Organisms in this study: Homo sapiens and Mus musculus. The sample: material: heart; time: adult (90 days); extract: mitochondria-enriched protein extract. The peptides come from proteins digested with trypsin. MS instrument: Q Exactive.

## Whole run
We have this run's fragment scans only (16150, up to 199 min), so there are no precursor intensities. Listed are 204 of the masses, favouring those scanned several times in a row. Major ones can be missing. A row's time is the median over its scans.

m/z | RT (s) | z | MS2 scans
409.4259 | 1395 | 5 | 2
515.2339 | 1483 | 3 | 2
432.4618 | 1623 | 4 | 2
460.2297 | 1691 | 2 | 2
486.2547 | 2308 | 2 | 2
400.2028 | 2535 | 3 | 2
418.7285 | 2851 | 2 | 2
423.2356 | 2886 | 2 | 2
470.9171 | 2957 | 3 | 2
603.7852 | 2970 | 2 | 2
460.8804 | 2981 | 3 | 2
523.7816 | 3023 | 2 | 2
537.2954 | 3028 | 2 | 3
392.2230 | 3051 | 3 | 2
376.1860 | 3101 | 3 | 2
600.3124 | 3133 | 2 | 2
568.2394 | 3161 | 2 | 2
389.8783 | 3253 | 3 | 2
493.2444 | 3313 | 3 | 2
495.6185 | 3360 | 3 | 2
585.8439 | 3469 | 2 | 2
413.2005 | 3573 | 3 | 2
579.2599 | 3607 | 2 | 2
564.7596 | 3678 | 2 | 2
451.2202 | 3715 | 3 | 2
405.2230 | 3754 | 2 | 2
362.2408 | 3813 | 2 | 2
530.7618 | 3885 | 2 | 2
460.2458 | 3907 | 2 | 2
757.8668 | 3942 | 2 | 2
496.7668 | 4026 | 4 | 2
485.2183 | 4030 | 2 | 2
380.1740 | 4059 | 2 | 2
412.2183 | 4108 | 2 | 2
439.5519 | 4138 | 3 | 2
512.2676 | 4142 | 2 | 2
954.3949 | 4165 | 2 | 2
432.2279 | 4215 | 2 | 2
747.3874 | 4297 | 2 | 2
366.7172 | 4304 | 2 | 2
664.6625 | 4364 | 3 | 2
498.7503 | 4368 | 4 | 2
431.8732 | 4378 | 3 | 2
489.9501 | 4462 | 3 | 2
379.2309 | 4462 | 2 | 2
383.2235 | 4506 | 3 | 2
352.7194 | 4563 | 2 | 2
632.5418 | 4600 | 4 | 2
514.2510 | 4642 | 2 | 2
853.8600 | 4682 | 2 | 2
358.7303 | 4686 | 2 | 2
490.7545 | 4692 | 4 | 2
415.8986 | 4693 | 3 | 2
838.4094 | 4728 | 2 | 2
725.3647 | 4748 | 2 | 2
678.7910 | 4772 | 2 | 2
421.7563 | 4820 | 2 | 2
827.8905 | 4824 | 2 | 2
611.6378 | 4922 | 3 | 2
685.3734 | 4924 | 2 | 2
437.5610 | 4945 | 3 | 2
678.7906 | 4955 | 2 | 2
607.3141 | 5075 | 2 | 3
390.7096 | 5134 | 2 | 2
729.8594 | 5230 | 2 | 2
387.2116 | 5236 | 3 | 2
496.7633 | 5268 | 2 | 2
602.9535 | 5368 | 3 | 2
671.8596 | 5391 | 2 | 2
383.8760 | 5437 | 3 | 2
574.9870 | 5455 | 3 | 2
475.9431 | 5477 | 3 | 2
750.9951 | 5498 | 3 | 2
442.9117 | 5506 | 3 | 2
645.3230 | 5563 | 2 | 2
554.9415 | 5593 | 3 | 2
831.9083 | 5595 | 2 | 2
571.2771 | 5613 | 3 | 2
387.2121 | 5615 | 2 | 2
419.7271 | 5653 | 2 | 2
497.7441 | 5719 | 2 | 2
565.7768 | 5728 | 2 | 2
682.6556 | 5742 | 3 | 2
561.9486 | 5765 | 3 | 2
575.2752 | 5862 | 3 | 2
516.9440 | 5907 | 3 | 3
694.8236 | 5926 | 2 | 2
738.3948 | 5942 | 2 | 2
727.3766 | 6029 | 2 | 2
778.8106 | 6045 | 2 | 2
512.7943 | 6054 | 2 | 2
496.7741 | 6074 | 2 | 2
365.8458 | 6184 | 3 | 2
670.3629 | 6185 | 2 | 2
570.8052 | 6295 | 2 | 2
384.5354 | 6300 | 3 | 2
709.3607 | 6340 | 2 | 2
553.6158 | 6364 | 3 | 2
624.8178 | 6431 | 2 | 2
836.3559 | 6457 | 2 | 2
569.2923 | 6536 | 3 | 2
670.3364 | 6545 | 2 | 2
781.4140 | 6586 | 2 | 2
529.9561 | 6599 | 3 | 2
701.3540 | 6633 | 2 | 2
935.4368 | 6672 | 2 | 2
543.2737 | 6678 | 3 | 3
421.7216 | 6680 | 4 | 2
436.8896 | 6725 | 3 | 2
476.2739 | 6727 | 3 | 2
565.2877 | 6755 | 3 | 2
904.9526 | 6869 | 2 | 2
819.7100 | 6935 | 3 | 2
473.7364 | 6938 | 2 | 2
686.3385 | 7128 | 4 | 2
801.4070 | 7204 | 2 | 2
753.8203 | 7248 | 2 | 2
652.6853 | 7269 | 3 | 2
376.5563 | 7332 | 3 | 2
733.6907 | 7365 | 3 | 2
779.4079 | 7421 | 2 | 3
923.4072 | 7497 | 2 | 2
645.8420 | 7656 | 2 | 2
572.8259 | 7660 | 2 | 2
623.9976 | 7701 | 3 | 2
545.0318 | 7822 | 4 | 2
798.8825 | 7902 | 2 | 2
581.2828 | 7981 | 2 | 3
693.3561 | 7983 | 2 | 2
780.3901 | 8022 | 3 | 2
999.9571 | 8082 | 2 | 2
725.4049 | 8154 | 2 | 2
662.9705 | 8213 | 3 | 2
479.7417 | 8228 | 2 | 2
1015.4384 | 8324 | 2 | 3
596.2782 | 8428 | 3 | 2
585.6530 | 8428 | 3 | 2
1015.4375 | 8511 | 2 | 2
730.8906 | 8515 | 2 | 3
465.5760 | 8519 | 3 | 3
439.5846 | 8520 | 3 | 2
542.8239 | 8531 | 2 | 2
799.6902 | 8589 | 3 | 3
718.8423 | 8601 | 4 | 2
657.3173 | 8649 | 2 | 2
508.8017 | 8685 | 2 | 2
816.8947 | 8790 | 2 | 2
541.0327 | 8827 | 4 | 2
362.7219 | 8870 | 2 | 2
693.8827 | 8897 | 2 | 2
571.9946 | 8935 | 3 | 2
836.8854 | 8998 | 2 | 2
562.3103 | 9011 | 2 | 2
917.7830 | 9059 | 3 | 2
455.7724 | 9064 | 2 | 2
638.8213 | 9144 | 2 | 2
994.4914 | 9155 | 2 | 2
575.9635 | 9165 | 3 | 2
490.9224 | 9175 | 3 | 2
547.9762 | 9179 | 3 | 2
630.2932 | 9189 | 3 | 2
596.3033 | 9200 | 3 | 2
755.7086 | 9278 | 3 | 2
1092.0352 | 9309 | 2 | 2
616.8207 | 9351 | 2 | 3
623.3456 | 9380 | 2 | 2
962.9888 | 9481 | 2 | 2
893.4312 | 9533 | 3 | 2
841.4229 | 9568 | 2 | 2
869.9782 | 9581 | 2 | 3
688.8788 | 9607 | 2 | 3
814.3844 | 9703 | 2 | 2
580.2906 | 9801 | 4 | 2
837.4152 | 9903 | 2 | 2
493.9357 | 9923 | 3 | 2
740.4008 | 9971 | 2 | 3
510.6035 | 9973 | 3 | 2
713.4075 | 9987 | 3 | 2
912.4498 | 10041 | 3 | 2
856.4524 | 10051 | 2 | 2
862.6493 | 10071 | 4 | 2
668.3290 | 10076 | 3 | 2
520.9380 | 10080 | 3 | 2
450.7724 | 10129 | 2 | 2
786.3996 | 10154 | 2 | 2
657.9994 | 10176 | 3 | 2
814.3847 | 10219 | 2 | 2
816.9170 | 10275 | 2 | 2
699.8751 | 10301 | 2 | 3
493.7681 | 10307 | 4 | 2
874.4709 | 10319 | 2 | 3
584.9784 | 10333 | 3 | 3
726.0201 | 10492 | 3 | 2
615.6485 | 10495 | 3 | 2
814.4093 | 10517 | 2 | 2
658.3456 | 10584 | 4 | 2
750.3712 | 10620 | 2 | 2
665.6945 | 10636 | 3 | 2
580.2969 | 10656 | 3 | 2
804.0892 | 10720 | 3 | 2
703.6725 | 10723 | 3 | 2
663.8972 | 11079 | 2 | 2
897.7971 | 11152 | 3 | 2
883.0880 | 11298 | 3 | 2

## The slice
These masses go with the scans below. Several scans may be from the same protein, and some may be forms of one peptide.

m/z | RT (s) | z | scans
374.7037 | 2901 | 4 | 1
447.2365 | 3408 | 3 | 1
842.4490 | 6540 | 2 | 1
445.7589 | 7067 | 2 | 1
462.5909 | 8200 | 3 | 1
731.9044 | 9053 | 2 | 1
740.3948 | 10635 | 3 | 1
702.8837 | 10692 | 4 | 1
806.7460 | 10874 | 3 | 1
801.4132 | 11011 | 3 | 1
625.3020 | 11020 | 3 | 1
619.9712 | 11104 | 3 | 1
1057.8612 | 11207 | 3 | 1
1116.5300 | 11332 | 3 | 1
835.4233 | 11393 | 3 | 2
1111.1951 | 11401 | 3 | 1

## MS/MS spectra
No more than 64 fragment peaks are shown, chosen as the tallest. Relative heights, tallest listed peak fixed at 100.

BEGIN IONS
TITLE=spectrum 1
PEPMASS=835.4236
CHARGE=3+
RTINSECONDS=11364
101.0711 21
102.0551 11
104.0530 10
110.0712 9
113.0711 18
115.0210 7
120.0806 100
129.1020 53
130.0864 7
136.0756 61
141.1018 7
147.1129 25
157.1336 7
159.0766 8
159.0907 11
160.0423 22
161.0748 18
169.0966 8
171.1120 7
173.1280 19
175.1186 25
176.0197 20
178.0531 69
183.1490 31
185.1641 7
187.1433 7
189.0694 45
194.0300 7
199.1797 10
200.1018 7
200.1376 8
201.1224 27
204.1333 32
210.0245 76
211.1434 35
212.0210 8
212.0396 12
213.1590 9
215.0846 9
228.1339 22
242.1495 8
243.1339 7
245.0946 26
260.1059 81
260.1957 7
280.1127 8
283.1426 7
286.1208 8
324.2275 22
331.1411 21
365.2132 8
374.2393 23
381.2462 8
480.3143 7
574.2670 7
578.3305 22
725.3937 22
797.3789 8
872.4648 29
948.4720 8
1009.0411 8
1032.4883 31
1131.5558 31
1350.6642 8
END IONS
Fragment matches: y1+ (147.1129) | y2+ (204.1333) | y4+ (374.2393) | y6+ (578.3305) | y7+ (725.3937) | y8+ (872.4648) | y9+ (1032.4883) | y10+ (1131.5558) | y14++ (797.3789) | b2+ (189.0694) | b3+ (260.1059) | b4+ (331.1411) | y1-H2O+ (129.1020) | y1-NH3+ (130.0864) | a2+ (161.0748) | internal GLG (228.1339) | internal PII (324.2275) | internal PIIG (381.2462) | internal PIIGV (480.3143) | imm. M (104.0530) | imm. F (120.0806)
Leading candidate: GMAAPIIGVTPM(ox)FAVC(cam)FFGFGLGK (high)
Protein: Mitochondrial carnitine/acylcarnitine carrier protein (Slc25a20, Q9Z2Z6)

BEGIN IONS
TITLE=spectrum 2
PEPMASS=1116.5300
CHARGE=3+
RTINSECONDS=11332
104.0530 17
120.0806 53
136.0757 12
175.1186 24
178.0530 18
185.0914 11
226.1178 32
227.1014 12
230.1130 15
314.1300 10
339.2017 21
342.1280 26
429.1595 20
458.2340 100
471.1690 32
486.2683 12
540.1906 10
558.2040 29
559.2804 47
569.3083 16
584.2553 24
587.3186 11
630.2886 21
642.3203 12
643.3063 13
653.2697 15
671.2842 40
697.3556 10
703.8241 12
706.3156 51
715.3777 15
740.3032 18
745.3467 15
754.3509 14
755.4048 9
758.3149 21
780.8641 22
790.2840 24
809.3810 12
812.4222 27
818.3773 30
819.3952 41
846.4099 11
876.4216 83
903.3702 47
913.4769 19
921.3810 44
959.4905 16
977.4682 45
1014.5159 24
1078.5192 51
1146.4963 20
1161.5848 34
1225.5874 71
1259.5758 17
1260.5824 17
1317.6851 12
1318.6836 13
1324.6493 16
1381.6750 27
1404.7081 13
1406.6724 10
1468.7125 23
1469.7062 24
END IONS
Fragment matches: y1+ (175.1186) | y4+ (458.2340) | y5+ (559.2804) | y6+ (706.3156) | y7+ (819.3952) | y8+ (876.4216) | y9+ (977.4682) | y10+ (1078.5192) | y11+ (1225.5874) | y12+ (1324.6493) | y13+ (1381.6750) | y14+ (1468.7125) | b2+ (185.0914) | b3+ (314.1300) | b4+ (429.1595) | b5+ (558.2040) | b6+ (671.2842) | b7+ (758.3149) | b8+ (921.3810) | b10+ (1146.4963) | b11+ (1259.5758) | y6-CH4SO+ (642.3203) | y7-CH4SO+ (755.4048) | y8-CH4SO+ (812.4222) | y9-CH4SO+ (913.4769) | y10-CH4SO+ (1014.5159) | y11-CH4SO+ (1161.5848) | y14-CH4SO+ (1404.7081) | b5-H2O+ (540.1906) | b6-H2O+ (653.2697) | b7-H2O+ (740.3032) | b8-H2O+ (903.3702) | internal PQ (226.1178) | internal PE (227.1014) | internal TAG (230.1130) | internal PQL (339.2017) | internal PED (342.1280) | internal PEDE (471.1690) | internal PQLF (486.2683) | internal PEDEL (584.2553) | internal PQLFT (587.3186) | imm. M (104.0530) | imm. F (120.0806) | imm. Y (136.0757) | b11+ isotope (1260.5824) | y14+ isotope (1469.7062)
Leading candidate: SPEDELSYPQLFTAGMLSGVFTTGIM(ox)TPGER (high)
Protein: Mitochondrial carnitine/acylcarnitine carrier protein (Slc25a20, Q9Z2Z6)

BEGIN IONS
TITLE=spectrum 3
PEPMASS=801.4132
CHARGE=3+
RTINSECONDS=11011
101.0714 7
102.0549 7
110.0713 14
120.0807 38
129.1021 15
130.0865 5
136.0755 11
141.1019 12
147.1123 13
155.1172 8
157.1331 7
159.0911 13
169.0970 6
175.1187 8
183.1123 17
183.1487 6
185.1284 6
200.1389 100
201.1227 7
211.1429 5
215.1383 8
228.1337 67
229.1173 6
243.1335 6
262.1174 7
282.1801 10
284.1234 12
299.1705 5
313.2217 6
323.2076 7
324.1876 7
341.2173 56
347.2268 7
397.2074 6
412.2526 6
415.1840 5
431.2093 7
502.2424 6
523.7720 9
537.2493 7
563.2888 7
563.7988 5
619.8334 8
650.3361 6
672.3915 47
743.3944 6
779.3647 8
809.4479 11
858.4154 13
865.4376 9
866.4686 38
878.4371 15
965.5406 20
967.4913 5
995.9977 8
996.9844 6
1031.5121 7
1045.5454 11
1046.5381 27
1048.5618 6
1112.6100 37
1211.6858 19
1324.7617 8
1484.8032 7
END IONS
Fragment matches: y1+ (147.1123) | y3+ (347.2268) | y6+ (672.3915) | y7+ (809.4479) | y8+ (866.4686) | y9+ (965.5406) | y10+ (1112.6100) | y11+ (1211.6858) | y12+ (1324.7617) | y13+ (1484.8032) | y16++ (865.4376) | y18++ (967.4913) | y19++ (995.9977) | y20++ (1031.5121) | b2+ (228.1337) | b3+ (341.2173) | b4+ (412.2526) | y1-H2O+ (129.1021) | y1-NH3+ (130.0865) | b3-H2O+ (323.2076) | b3-NH3+ (324.1876) | a2+ (200.1389) | a3+ (313.2217) | internal LA-CO (157.1331) | internal TV-H2O (183.1123) | internal PL-CO (183.1487) | internal LA (185.1284) | internal TV (201.1227) | internal PL (211.1429) | internal LD (229.1173) | internal GGF (262.1174) | internal LAGG (299.1705) | imm. H (110.0713) | imm. F (120.0807)
Leading candidate: NLLAGGFGGMC(cam)LVFVGHPLDTVK (high)
Protein: Mitochondrial carnitine/acylcarnitine carrier protein (Slc25a20, Q9Z2Z6)
Apparently also in the isolation window: GHHVAQLDPLGILDADLDSSVPADIISSTDK (4+, m/z 800.66): y5+ (537.2493) | y6+ (650.3361) | b7+ (743.3944) | b8+ (858.4154) | y10+ (1046.5381)

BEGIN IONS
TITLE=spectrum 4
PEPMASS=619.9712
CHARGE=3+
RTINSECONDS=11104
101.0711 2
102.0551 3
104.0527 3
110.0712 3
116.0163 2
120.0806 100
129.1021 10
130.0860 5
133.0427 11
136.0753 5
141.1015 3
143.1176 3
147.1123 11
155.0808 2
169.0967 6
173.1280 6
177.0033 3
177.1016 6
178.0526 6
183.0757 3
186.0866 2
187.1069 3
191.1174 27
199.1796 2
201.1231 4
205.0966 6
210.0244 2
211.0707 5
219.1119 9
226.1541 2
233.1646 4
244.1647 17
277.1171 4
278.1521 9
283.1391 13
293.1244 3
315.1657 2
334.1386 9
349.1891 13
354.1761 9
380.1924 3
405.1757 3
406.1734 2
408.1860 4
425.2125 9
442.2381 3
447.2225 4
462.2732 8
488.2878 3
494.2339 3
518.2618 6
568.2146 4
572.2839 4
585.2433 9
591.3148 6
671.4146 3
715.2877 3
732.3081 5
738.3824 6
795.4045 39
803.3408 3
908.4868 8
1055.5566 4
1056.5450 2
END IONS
Fragment matches: y1+ (147.1123) | y2+ (278.1521) | y3+ (349.1891) | y4+ (462.2732) | y5+ (591.3148) | y6+ (738.3824) | y7+ (795.4045) | y8+ (908.4868) | y9+ (1055.5566) | b2+ (219.1119) | b6+ (572.2839) | b8+ (803.3408) | y1-H2O+ (129.1021) | y1-NH3+ (130.0860) | a2+ (191.1174) | internal PA-CO (141.1015) | internal PA (169.0967) | internal GF-CO (177.1016) | internal AN (186.0866) | internal GF (205.0966) | internal FE (277.1171) | internal PAN (283.1391) | internal GFE (334.1386) | internal PANA (354.1761) | internal PANAA (425.2125) | internal LGFE (447.2225) | internal PANAAC(cam) (585.2433) | imm. E (102.0551) | imm. M (104.0527) | imm. F (120.0806) | imm. C(cam) (133.0427)
Leading candidate: AFPANAAC(cam)FLGFEIAMK (high)
Protein: Mitochondrial carnitine/acylcarnitine carrier protein (Slc25a20, Q9Z2Z6)

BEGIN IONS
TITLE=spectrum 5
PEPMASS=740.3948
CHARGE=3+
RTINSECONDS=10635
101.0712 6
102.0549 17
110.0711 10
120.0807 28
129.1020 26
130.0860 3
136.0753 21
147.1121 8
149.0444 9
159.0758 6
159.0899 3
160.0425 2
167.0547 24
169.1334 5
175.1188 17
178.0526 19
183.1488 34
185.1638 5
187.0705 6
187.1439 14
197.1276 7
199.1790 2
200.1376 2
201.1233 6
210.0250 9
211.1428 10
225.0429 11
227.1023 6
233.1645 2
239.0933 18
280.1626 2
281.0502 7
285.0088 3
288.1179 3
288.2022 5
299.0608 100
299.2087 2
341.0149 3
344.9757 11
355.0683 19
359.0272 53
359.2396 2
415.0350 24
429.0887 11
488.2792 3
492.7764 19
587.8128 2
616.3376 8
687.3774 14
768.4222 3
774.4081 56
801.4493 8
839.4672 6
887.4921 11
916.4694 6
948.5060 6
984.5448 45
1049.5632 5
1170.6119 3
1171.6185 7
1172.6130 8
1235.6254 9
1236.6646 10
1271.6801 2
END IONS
Fragment matches: y1+ (175.1188) | y2+ (288.2022) | y3+ (359.2396) | y4+ (488.2792) | y5+ (616.3376) | y6+ (687.3774) | y7+ (774.4081) | y8+ (887.4921) | y9+ (984.5448) | y9++ (492.7764) | y11+ (1170.6119) | b3+ (299.2087) | b7+ (801.4493) | b8+ (948.5060) | b9+ (1049.5632) | b11+ (1235.6254) | b2-NH3+ (211.1428) | internal TGE (288.1179) | imm. Q (101.0712) | imm. E (102.0549) | imm. F (120.0807)
Leading candidate: KVALEM(ox)LFTGEPISAQEALR (high)
Protein: Enoyl-CoA hydratase domain-containing protein 3, mitochondrial (Echdc3, Q9D7J9)

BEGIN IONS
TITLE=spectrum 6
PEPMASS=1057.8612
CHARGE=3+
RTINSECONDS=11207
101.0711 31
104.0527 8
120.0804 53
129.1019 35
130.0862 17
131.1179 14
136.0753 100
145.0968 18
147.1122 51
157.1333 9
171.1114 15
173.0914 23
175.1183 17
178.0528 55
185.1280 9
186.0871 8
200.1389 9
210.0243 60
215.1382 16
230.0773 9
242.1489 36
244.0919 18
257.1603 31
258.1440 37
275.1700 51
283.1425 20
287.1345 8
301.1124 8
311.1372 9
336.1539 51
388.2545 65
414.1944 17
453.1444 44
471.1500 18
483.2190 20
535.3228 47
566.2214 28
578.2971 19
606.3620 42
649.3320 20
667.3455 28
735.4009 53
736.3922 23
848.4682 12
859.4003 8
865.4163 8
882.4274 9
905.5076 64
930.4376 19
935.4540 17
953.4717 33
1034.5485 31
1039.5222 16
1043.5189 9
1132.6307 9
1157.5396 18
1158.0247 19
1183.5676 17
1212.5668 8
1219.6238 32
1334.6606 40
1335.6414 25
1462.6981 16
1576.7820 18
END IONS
Fragment matches: y1+ (147.1122) | y2+ (275.1700) | y3+ (388.2545) | y4+ (535.3228) | y5+ (606.3620) | y6+ (735.4009) | y8+ (905.5076) | y9+ (1034.5485) | y11+ (1219.6238) | y12+ (1334.6606) | y13+ (1462.6981) | b2+ (173.0914) | b3+ (336.1539) | b4+ (483.2190) | b6+ (667.3455) | b8+ (882.4274) | b9+ (953.4717) | b11+ (1183.5676) | y1-H2O+ (129.1019) | y1-NH3+ (130.0862) | y2-H2O+ (257.1603) | y2-NH3+ (258.1440) | b5-H2O+ (578.2971) | b6-H2O+ (649.3320) | b8-NH3+ (865.4163) | b9-H2O+ (935.4540) | a2+ (145.0968) | internal LA-CO (157.1333) | internal GI (171.1114) | internal LA (185.1280) | internal GQ (186.0871) | internal DN (230.0773) | internal LQ (242.1489) | internal QD (244.0919) | internal YF-CO (283.1425) | internal ASQ (287.1345) | internal QDG (301.1124) | internal YF (311.1372) | internal DNLA (414.1944) | imm. Q (101.0711) | imm. M (104.0527) | imm. F (120.0804) | imm. Y (136.0753)
Leading candidate: TAYFLASQAMVDNLALQDGQEGIEAFIQK (high)
Protein: Enoyl-CoA hydratase domain-containing protein 3, mitochondrial (Echdc3, Q9D7J9)

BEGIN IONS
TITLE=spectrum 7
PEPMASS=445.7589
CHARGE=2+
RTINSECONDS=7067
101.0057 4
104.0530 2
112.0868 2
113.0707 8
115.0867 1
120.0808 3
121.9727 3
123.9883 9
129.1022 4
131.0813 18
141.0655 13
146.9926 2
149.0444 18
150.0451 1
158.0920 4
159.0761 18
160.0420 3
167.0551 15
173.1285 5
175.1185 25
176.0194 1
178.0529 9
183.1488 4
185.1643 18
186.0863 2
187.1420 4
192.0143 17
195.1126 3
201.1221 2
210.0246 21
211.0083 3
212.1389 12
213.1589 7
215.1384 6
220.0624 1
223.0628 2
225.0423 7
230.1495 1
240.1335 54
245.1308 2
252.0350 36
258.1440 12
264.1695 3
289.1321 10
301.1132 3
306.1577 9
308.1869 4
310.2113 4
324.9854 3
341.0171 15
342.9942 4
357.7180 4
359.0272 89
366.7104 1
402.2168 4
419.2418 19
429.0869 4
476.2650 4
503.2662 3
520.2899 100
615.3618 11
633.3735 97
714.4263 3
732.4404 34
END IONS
Fragment matches: y1+ (175.1185) | y2+ (306.1577) | y3+ (419.2418) | y4+ (520.2899) | y5+ (633.3735) | y6+ (732.4404) | b2+ (159.0761) | b3+ (258.1440) | y1-NH3+ (158.0920) | y2-NH3+ (289.1321) | y3-NH3+ (402.2168) | y4-NH3+ (503.2662) | y5-H2O+ (615.3618) | y5-H2O++ (308.1869) | y6-H2O+ (714.4263) | y6-H2O++ (357.7180) | b2-H2O+ (141.0655) | b3-H2O+ (240.1335) | a2+ (131.0813) | a3+ (230.1495) | internal TV-CO (173.1285) | internal VL-CO (185.1643) | internal LT-CO (187.1420) | internal TV (201.1221) | internal VL (213.1589) | internal LT (215.1384) | internal LM (245.1308) | imm. M (104.0530) | imm. R-NH3 (112.0868)
Leading candidate: GTVLTLMR (high)
Protein: Mitochondrial carnitine/acylcarnitine carrier protein (Slc25a20, Q9Z2Z6)

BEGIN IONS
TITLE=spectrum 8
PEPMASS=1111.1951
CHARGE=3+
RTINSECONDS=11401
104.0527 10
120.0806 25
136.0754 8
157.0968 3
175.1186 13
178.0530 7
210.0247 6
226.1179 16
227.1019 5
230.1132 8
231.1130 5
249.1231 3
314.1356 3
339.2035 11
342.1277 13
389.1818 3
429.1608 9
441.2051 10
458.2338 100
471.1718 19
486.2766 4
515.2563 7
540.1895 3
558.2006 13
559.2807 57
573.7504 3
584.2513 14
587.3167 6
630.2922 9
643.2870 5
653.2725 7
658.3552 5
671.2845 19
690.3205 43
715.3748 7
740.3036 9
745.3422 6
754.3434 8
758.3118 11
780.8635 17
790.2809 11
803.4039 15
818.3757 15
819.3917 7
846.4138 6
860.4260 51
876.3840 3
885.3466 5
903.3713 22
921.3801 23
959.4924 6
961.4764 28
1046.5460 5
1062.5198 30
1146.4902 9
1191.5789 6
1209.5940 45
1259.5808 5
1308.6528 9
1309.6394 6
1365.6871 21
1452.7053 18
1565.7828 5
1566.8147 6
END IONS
Compared with scan 2, this peptide measures about 16.00 Da lighter. Shared peaks include scan 2's b6+, b7+, b8+, b10+, b11+, y1+, y4+ and y5+. Shifted by that mass: that scan's y6+ to 690.3205, y7+ to 803.4039, y8+ to 860.4260, y9+ to 961.4764, y10+ to 1062.5198.
Fragment matches: y1+ (175.1186) | y4+ (458.2338) | y5+ (559.2807) | y6+ (690.3205) | y7+ (803.4039) | y8+ (860.4260) | y9+ (961.4764) | y10+ (1062.5198) | y11+ (1209.5940) | y12+ (1308.6528) | y13+ (1365.6871) | y14+ (1452.7053) | y15+ (1565.7828) | b3+ (314.1356) | b4+ (429.1608) | b5+ (558.2006) | b6+ (671.2845) | b7+ (758.3118) | b8+ (921.3801) | b10+ (1146.4902) | b11+ (1259.5808) | y4-NH3+ (441.2051) | y11-H2O+ (1191.5789) | b5-H2O+ (540.1895) | b6-H2O+ (653.2725) | b7-H2O+ (740.3036) | b8-H2O+ (903.3713) | a2+ (157.0968) | a6+ (643.2870) | internal PQ (226.1179) | internal PE (227.1019) | internal TAG (230.1132) | internal FT-H2O (231.1130) | internal FT (249.1231) | internal PQL (339.2035) | internal PED (342.1277) | internal YPQ (389.1818) | internal PEDE (471.1718) | internal PEDEL (584.2513) | internal PQLFT (587.3167) | internal PQLFTA (658.3552) | imm. M (104.0527) | imm. F (120.0806) | imm. Y (136.0754)
Leading candidate: SPEDELSYPQLFTAGMLSGVFTTGIMTPGER (high)
Protein: Mitochondrial carnitine/acylcarnitine carrier protein (Slc25a20, Q9Z2Z6)

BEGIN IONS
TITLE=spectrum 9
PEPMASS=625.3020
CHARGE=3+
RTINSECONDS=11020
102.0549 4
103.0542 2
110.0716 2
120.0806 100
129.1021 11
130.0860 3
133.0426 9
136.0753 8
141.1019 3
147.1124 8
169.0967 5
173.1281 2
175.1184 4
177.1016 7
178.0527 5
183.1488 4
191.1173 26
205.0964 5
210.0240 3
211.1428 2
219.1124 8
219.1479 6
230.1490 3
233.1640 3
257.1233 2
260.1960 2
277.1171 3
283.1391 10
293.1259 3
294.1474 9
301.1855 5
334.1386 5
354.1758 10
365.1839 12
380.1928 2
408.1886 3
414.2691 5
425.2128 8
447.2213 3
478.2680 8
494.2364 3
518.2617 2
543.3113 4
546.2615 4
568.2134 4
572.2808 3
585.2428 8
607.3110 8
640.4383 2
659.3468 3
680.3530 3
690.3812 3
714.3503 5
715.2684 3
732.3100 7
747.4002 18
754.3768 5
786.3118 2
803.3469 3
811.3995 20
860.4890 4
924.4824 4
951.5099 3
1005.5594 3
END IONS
Compared with scan 4, this peptide measures about 15.99 Da heavier. The peaks in common include that scan's b2+, b6+, b8+ and y1+. Moved by the same mass: scan 4's y2+ to 294.1474, y3+ to 365.1839, y4+ to 478.2680, y5+ to 607.3110, y6+ to 754.3768.
Fragment matches: y1+ (147.1124) | y2+ (294.1474) | y3+ (365.1839) | y4+ (478.2680) | y5+ (607.3110) | y6+ (754.3768) | y7+ (811.3995) | y8+ (924.4824) | b2+ (219.1124) | b6+ (572.2808) | b8+ (803.3469) | y1-H2O+ (129.1021) | y1-NH3+ (130.0860) | y2-CH4SO+ (230.1490) | y3-CH4SO+ (301.1855) | y4-CH4SO+ (414.2691) | y5-CH4SO+ (543.3113) | y6-CH4SO+ (690.3812) | y7-CH4SO+ (747.4002) | y8-CH4SO+ (860.4890) | a2+ (191.1173) | internal PA-CO (141.1019) | internal PA (169.0967) | internal GF-CO (177.1016) | internal GF (205.0964) | internal ANA (257.1233) | internal FE (277.1171) | internal PAN (283.1391) | internal GFE (334.1386) | internal PANA (354.1758) | internal PANAA (425.2128) | internal LGFE (447.2213) | internal PANAAC(cam) (585.2428) | imm. E (102.0549) | imm. F (120.0806) | imm. C(cam) (133.0426)
Leading candidate: AFPANAAC(cam)FLGFEIAM(ox)K (high)
Protein: Mitochondrial carnitine/acylcarnitine carrier protein (Slc25a20, Q9Z2Z6)

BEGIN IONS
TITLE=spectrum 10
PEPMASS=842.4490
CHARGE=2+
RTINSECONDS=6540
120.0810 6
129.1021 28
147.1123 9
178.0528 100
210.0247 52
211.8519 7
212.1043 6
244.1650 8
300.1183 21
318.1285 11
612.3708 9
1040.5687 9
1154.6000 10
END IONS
Fragment matches: y1+ (147.1123) | y2+ (244.1650) | y6+ (612.3708) | y10+ (1040.5687) | b3+ (318.1285) | y1-H2O+ (129.1021) | b3-H2O+ (300.1183)
Leading candidate: SETLVNAQQTPLGTPK (fairly high)
Protein: Paralemmin-1 (Palm, Q9Z0P4)

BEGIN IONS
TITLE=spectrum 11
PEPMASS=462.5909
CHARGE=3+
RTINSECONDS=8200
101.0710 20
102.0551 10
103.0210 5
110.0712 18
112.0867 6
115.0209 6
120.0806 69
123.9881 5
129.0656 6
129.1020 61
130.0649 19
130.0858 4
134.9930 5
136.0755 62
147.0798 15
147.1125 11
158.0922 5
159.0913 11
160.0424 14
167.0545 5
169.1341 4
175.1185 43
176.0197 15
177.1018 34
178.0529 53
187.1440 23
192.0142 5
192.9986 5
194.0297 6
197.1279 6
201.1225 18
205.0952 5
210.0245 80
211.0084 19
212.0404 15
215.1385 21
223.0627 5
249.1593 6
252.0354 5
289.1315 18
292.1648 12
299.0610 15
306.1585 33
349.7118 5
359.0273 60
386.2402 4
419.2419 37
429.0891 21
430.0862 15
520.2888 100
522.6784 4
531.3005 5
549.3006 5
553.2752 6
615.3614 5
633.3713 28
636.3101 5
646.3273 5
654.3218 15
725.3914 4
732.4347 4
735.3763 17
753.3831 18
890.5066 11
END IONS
Against scan 7, the neutral mass is about 495.25 Da heavier. Recurring here: that scan's y1+, y2+, y3+, y4+, y5+ and y6+. Shifted by that mass: scan 7's b2+ to 654.3218 (b6+ here), b3+ to 753.3831 (b7+ here).
Fragment matches: y1+ (175.1185) | y2+ (306.1585) | y3+ (419.2419) | y4+ (520.2888) | y5+ (633.3713) | y6+ (732.4347) | y8+ (890.5066) | b2+ (205.0952) | b5+ (553.2752) | b6+ (654.3218) | b7+ (753.3831) | y1-NH3+ (158.0922) | y2-NH3+ (289.1315) | y5-H2O+ (615.3614) | b6-H2O+ (636.3101) | b7-H2O+ (735.3763) | a2+ (177.1018) | a7+ (725.3914) | internal LT-CO (187.1440) | internal LT-H2O (197.1279) | internal TV (201.1225) | internal LT (215.1385) | internal YK (292.1648) | internal KGTV (386.2402) | imm. R-NH3 (112.0867) | imm. F (120.0806) | imm. Y (136.0755)
Leading candidate: GFYKGTVLTLMR (high)
Protein: Mitochondrial carnitine/acylcarnitine carrier protein (Slc25a20, Q9Z2Z6)

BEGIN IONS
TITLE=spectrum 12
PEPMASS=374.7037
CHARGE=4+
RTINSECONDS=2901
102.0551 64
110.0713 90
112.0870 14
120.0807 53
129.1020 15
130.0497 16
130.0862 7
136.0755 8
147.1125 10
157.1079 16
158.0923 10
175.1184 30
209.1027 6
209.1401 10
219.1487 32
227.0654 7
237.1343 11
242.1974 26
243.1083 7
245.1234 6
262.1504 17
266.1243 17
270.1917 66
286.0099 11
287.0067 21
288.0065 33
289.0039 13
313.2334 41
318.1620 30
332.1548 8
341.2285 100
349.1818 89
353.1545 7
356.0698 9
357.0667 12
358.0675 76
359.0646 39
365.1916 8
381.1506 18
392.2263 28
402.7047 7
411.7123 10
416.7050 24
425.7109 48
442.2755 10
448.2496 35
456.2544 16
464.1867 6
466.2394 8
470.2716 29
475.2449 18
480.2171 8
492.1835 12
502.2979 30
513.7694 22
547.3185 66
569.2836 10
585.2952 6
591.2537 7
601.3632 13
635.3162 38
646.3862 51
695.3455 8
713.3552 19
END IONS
Fragment matches: y1+ (175.1184) | y2+ (262.1504) | y3+ (349.1818) | y4+ (448.2496) | y5+ (547.3185) | y6+ (646.3862) | y7++ (392.2263) | y9++ (456.2544) | y10++ (513.7694) | b2+ (270.1917) | b3+ (341.2285) | b4+ (470.2716) | b5+ (585.2952) | b7+ (713.3552) | b8++ (425.7109) | b9++ (475.2449) | y1-H2O+ (157.1079) | y1-NH3+ (158.0923) | y2-NH3+ (245.1234) | y3-NH3+ (332.1548) | y11-H2O++ (569.2836) | b7-H2O+ (695.3455) | b8-H2O++ (416.7050) | b9-H2O++ (466.2394) | a2+ (242.1974) | a3+ (313.2334) | a4+ (442.2755) | internal AH (209.1027) | internal HV-CO (209.1401) | internal HV (237.1343) | internal GAH (266.1243) | internal GAHV (365.1916) | internal DGAH (381.1506) | imm. E (102.0551) | imm. H (110.0713) | imm. R-NH3 (112.0870)
Leading candidate: RLAEDGAHVVVSSR (high)
Protein: Dehydrogenase/reductase SDR family member 4 (Dhrs4, Q99LB2)

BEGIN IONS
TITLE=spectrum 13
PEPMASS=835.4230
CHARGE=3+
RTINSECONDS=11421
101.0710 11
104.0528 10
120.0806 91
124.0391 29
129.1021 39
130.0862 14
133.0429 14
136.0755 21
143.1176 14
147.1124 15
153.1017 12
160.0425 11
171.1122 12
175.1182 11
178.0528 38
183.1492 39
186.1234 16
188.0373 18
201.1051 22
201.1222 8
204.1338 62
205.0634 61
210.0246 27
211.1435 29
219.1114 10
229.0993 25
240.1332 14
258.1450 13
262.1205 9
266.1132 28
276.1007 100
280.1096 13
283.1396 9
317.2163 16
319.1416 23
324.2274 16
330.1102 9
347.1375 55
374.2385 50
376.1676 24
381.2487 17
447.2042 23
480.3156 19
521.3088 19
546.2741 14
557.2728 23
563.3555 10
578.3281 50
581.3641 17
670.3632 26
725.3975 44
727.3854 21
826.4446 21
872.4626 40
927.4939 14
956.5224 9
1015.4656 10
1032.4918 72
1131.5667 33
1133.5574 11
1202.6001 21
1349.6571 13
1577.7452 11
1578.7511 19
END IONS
Same precursor as scan 1. A modification may sit on another residue here, which would move the fragments between the two sites. Shared peaks include scan 1's y1+, y2+, y4+, y6+, y7+, y8+, y9+ and y10+.
Fragment matches: y1+ (147.1124) | y2+ (204.1338) | y3+ (317.2163) | y4+ (374.2385) | y5+ (521.3088) | y6+ (578.3281) | y7+ (725.3975) | y8+ (872.4626) | y9+ (1032.4918) | y10+ (1131.5667) | y11+ (1202.6001) | y12+ (1349.6571) | y14+ (1577.7452) | b2+ (205.0634) | b3+ (276.1007) | b4+ (347.1375) | b6+ (557.2728) | b7+ (670.3632) | b8+ (727.3854) | b9+ (826.4446) | b10+ (927.4939) | y1-H2O+ (129.1021) | y1-NH3+ (130.0862) | y2-H2O+ (186.1234) | y9-NH3+ (1015.4656) | b4-CH4SO+ (283.1396) | a4+ (319.1416) | internal IG-CO (143.1176) | internal IG (171.1122) | internal PI-CO (183.1492) | internal PM-CO (201.1051) | internal VT (201.1222) | internal PI (211.1435) | internal FA (219.1114) | internal PM (229.0993) | internal AAP (240.1332) | internal GVT (258.1450) | internal PII (324.2274) | internal PMF (376.1676) | internal PIIG (381.2487) | internal PMFA (447.2042) | internal PIIGV (480.3156) | internal PMFAV (546.2741) | internal PIIGVT (581.3641) | imm. M (104.0528) | imm. F (120.0806) | imm. C(cam) (133.0429) | y14+ isotope (1578.7511)
Leading candidate: GM(ox)AAPIIGVTPMFAVC(cam)FFGFGLGK (high)
Protein: Mitochondrial carnitine/acylcarnitine carrier protein (Slc25a20, Q9Z2Z6)

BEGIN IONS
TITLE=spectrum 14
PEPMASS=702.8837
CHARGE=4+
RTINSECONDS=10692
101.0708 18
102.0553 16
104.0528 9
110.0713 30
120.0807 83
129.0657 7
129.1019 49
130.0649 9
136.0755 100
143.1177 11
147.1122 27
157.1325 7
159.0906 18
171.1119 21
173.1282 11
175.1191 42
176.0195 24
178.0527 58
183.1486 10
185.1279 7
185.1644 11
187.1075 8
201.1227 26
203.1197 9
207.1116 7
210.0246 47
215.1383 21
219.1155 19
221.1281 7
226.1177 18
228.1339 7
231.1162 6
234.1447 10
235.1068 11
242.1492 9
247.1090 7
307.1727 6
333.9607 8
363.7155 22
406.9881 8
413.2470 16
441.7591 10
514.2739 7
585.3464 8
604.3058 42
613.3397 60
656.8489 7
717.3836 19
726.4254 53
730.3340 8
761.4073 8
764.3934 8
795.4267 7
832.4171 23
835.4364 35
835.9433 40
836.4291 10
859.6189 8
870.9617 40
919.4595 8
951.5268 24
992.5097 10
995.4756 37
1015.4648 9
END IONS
Fragment matches: y1+ (147.1122) | y2+ (234.1447) | y7+ (764.3934) | y15++ (835.4364) | y16++ (870.9617) | y19++ (992.5097) | b6+ (514.2739) | b7+ (613.3397) | b7++ (307.1727) | b8+ (726.4254) | b8++ (363.7155) | b9++ (413.2470) | b10++ (441.7591) | y1-H2O+ (129.1019) | b11-H2O+ (951.5268) | a7+ (585.3464) | internal VAG (228.1339) | imm. F (120.0807) | imm. Y (136.0755) | y15++ isotope (835.9433)
Leading candidate: RGGGSVVIVGSVAGFTRFPSLGPYNVSK (fairly high)
Protein: Dehydrogenase/reductase SDR family member 4 (Dhrs4, Q99LB2)
Apparently also in the isolation window: GTGGVDTAAVADVYDISNIDR (3+, m/z 703.67): y1+ (175.1191) | y5+ (604.3058) | y6+ (717.3836) | b9+ (730.3340) | y7+ (832.4171) | y8+ (995.4756) | b12+ (1015.4648)

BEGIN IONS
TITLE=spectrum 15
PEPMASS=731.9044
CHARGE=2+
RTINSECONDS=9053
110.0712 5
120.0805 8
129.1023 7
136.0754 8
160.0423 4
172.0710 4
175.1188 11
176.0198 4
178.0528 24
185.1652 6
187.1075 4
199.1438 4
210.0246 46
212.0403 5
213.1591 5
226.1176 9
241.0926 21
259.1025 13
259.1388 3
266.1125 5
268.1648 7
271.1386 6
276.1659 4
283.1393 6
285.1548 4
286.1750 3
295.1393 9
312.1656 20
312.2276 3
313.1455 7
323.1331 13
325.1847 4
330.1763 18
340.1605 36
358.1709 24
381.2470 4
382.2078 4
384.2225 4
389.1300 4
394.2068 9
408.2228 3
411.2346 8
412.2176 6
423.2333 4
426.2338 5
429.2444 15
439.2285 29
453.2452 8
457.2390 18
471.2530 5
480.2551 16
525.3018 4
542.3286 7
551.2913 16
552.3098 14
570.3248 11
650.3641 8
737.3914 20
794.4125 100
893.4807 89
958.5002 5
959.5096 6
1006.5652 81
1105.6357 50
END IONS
Fragment matches: y1+ (175.1188) | y2+ (276.1659) | y3+ (423.2333) | y4+ (480.2551) | y5+ (551.2913) | y6+ (650.3641) | y7+ (737.3914) | y8+ (794.4125) | y9+ (893.4807) | y10+ (1006.5652) | y11+ (1105.6357) | b3+ (172.0710) | b4+ (259.1025) | b5+ (358.1709) | b6+ (457.2390) | b7+ (570.3248) | y2-NH3+ (259.1388) | b4-H2O+ (241.0926) | b5-H2O+ (340.1605) | b6-H2O+ (439.2285) | b7-H2O+ (552.3098) | a5+ (330.1763) | a6+ (429.2444) | a7+ (542.3286) | internal VI-CO (185.1652) | internal SV (187.1075) | internal VV (199.1438) | internal VI (213.1591) | internal SVV-H2O (268.1648) | internal SVV (286.1750) | internal VVI (312.2276) | imm. F (120.0805)
Leading candidate: GGGSVVIVGSVAGFTR (high)
Protein: Dehydrogenase/reductase SDR family member 4 (Dhrs4, Q99LB2)

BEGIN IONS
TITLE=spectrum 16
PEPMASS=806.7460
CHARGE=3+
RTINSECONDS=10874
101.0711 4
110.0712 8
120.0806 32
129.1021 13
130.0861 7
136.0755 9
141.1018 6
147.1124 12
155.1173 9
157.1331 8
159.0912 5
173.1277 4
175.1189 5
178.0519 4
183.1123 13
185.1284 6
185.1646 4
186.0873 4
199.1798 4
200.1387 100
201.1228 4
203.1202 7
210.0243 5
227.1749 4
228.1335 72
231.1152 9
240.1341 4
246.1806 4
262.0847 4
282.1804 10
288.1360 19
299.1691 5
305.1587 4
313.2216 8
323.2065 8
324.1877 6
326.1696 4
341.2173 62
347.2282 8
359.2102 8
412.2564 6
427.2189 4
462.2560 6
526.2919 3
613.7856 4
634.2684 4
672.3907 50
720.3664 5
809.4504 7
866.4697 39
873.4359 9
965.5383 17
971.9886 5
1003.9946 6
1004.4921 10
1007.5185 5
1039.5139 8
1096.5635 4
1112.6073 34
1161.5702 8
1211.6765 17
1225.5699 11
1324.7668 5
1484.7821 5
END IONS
Compared with scan 3, the neutral mass is about 16.00 Da heavier. Recurring here: that scan's y6+, y7+, y8+, y9+, y10+, y11+, y12+ and y13+. Moved by the same mass, divided by the ion's charge: scan 3's y16++ to 873.4359, y19++ to 1003.9946, y20++ to 1039.5139.
Fragment matches: y1+ (147.1124) | y2+ (246.1806) | y3+ (347.2282) | y4+ (462.2560) | y6+ (672.3907) | y7+ (809.4504) | y8+ (866.4697) | y9+ (965.5383) | y10+ (1112.6073) | y11+ (1211.6765) | y12+ (1324.7668) | y13+ (1484.7821) | y16++ (873.4359) | y19++ (1003.9946) | y20++ (1039.5139) | b2+ (228.1335) | b3+ (341.2173) | b4+ (412.2564) | b6+ (526.2919) | y1-H2O+ (129.1021) | y1-NH3+ (130.0861) | y19-CH4SO++ (971.9886) | y20-CH4SO++ (1007.5185) | b3-H2O+ (323.2065) | b3-NH3+ (324.1877) | a2+ (200.1387) | a3+ (313.2216) | internal LA-CO (157.1331) | internal TV-CO (173.1277) | internal TV-H2O (183.1123) | internal LA (185.1284) | internal AGG (186.0873) | internal LL-CO (199.1798) | internal TV (201.1228) | internal LL (227.1749) | internal GGM(ox) (262.0847) | internal LAGG (299.1691) | internal PLD (326.1696) | internal PLDT (427.2189) | imm. H (110.0712) | imm. F (120.0806) | y19++ isotope (1004.4921)
Leading candidate: NLLAGGFGGM(ox)C(cam)LVFVGHPLDTVK (high)
Protein: Mitochondrial carnitine/acylcarnitine carrier protein (Slc25a20, Q9Z2Z6)

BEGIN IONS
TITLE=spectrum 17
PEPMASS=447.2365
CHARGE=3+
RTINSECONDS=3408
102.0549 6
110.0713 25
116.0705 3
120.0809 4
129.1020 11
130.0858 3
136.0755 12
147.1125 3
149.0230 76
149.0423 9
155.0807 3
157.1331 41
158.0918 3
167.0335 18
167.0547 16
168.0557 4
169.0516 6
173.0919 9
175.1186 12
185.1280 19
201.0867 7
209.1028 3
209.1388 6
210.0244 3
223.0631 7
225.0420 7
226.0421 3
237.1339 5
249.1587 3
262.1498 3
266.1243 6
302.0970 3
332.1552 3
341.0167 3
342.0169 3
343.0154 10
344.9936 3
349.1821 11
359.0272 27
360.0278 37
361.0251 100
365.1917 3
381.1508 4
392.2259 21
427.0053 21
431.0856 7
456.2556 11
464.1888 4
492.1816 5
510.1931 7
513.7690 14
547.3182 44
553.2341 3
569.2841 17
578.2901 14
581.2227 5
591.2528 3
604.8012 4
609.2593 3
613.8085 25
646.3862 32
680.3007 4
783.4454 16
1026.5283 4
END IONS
Compared with scan 12, this peptide measures about 156.10 Da lighter. Recurring here: scan 12's y1+, y2+, y3+, y5+, y6+, y7++, y9++ and y10++. Moved by the same mass: scan 12's b3+ to 185.1280 (b2+ here).
Fragment matches: y1+ (175.1186) | y2+ (262.1498) | y3+ (349.1821) | y5+ (547.3182) | y6+ (646.3862) | y7+ (783.4454) | y7++ (392.2259) | y9++ (456.2556) | y10+ (1026.5283) | y10++ (513.7690) | y11++ (578.2901) | y12++ (613.8085) | b2+ (185.1280) | y1-NH3+ (158.0918) | y3-NH3+ (332.1552) | y11-H2O++ (569.2841) | y12-H2O++ (604.8012) | a2+ (157.1331) | internal GAH (266.1243) | internal EDG (302.0970) | internal GAHV (365.1917) | internal DGAH (381.1508) | imm. E (102.0549) | imm. H (110.0713)
Leading candidate: LAEDGAHVVVSSR (high)
Protein: Dehydrogenase/reductase SDR family member 4 (Dhrs4, Q99LB2)

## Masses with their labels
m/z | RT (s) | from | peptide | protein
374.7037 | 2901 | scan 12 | RLAEDGAHVVVSSR | Dhrs4
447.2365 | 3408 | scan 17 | LAEDGAHVVVSSR | Dhrs4
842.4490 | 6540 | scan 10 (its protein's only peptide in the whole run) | SETLVNAQQTPLGTPK | Palm (rests on one peptide)
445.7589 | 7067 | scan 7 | GTVLTLMR | Slc25a20
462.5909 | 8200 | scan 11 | GFYKGTVLTLMR | Slc25a20
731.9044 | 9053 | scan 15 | GGGSVVIVGSVAGFTR | Dhrs4
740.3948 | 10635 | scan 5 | KVALEM(ox)LFTGEPISAQEALR | Echdc3
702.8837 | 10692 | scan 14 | RGGGSVVIVGSVAGFTRFPSLGPYNVSK | Dhrs4
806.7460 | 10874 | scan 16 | NLLAGGFGGM(ox)C(cam)LVFVGHPLDTVK | Slc25a20
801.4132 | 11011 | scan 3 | NLLAGGFGGMC(cam)LVFVGHPLDTVK | Slc25a20
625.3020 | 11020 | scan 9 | AFPANAAC(cam)FLGFEIAM(ox)K | Slc25a20
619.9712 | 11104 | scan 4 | AFPANAAC(cam)FLGFEIAMK | Slc25a20
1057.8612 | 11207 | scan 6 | TAYFLASQAMVDNLALQDGQEGIEAFIQK | Echdc3
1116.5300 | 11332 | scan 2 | SPEDELSYPQLFTAGMLSGVFTTGIM(ox)TPGER | Slc25a20
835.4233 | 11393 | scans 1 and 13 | GM(ox)AAPIIGVTPMFAVC(cam)FFGFGLGK | Slc25a20
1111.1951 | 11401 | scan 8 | SPEDELSYPQLFTAGMLSGVFTTGIMTPGER | Slc25a20

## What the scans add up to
- Scans 1, 2, 3, 4, 7, 8, 9, 11, 13 and 16: 6 peptides of Mitochondrial carnitine/acylcarnitine carrier protein (Slc25a20, Q9Z2Z6). These scans cover residues 13-35, 74-97, 103-133, 167-178 and 276-292 of its 301 residues.
- Scans 5 and 6: 2 peptides of Enoyl-CoA hydratase domain-containing protein 3, mitochondrial (Echdc3, Q9D7J9). These scans cover residues 197-216 and 265-293 of its 300 residues.
- Scans 12, 14, 15 and 17: 4 peptides of Dehydrogenase/reductase SDR family member 4 (Dhrs4, Q99LB2). These scans cover residues 52-65 and 160-187 of its 279 residues.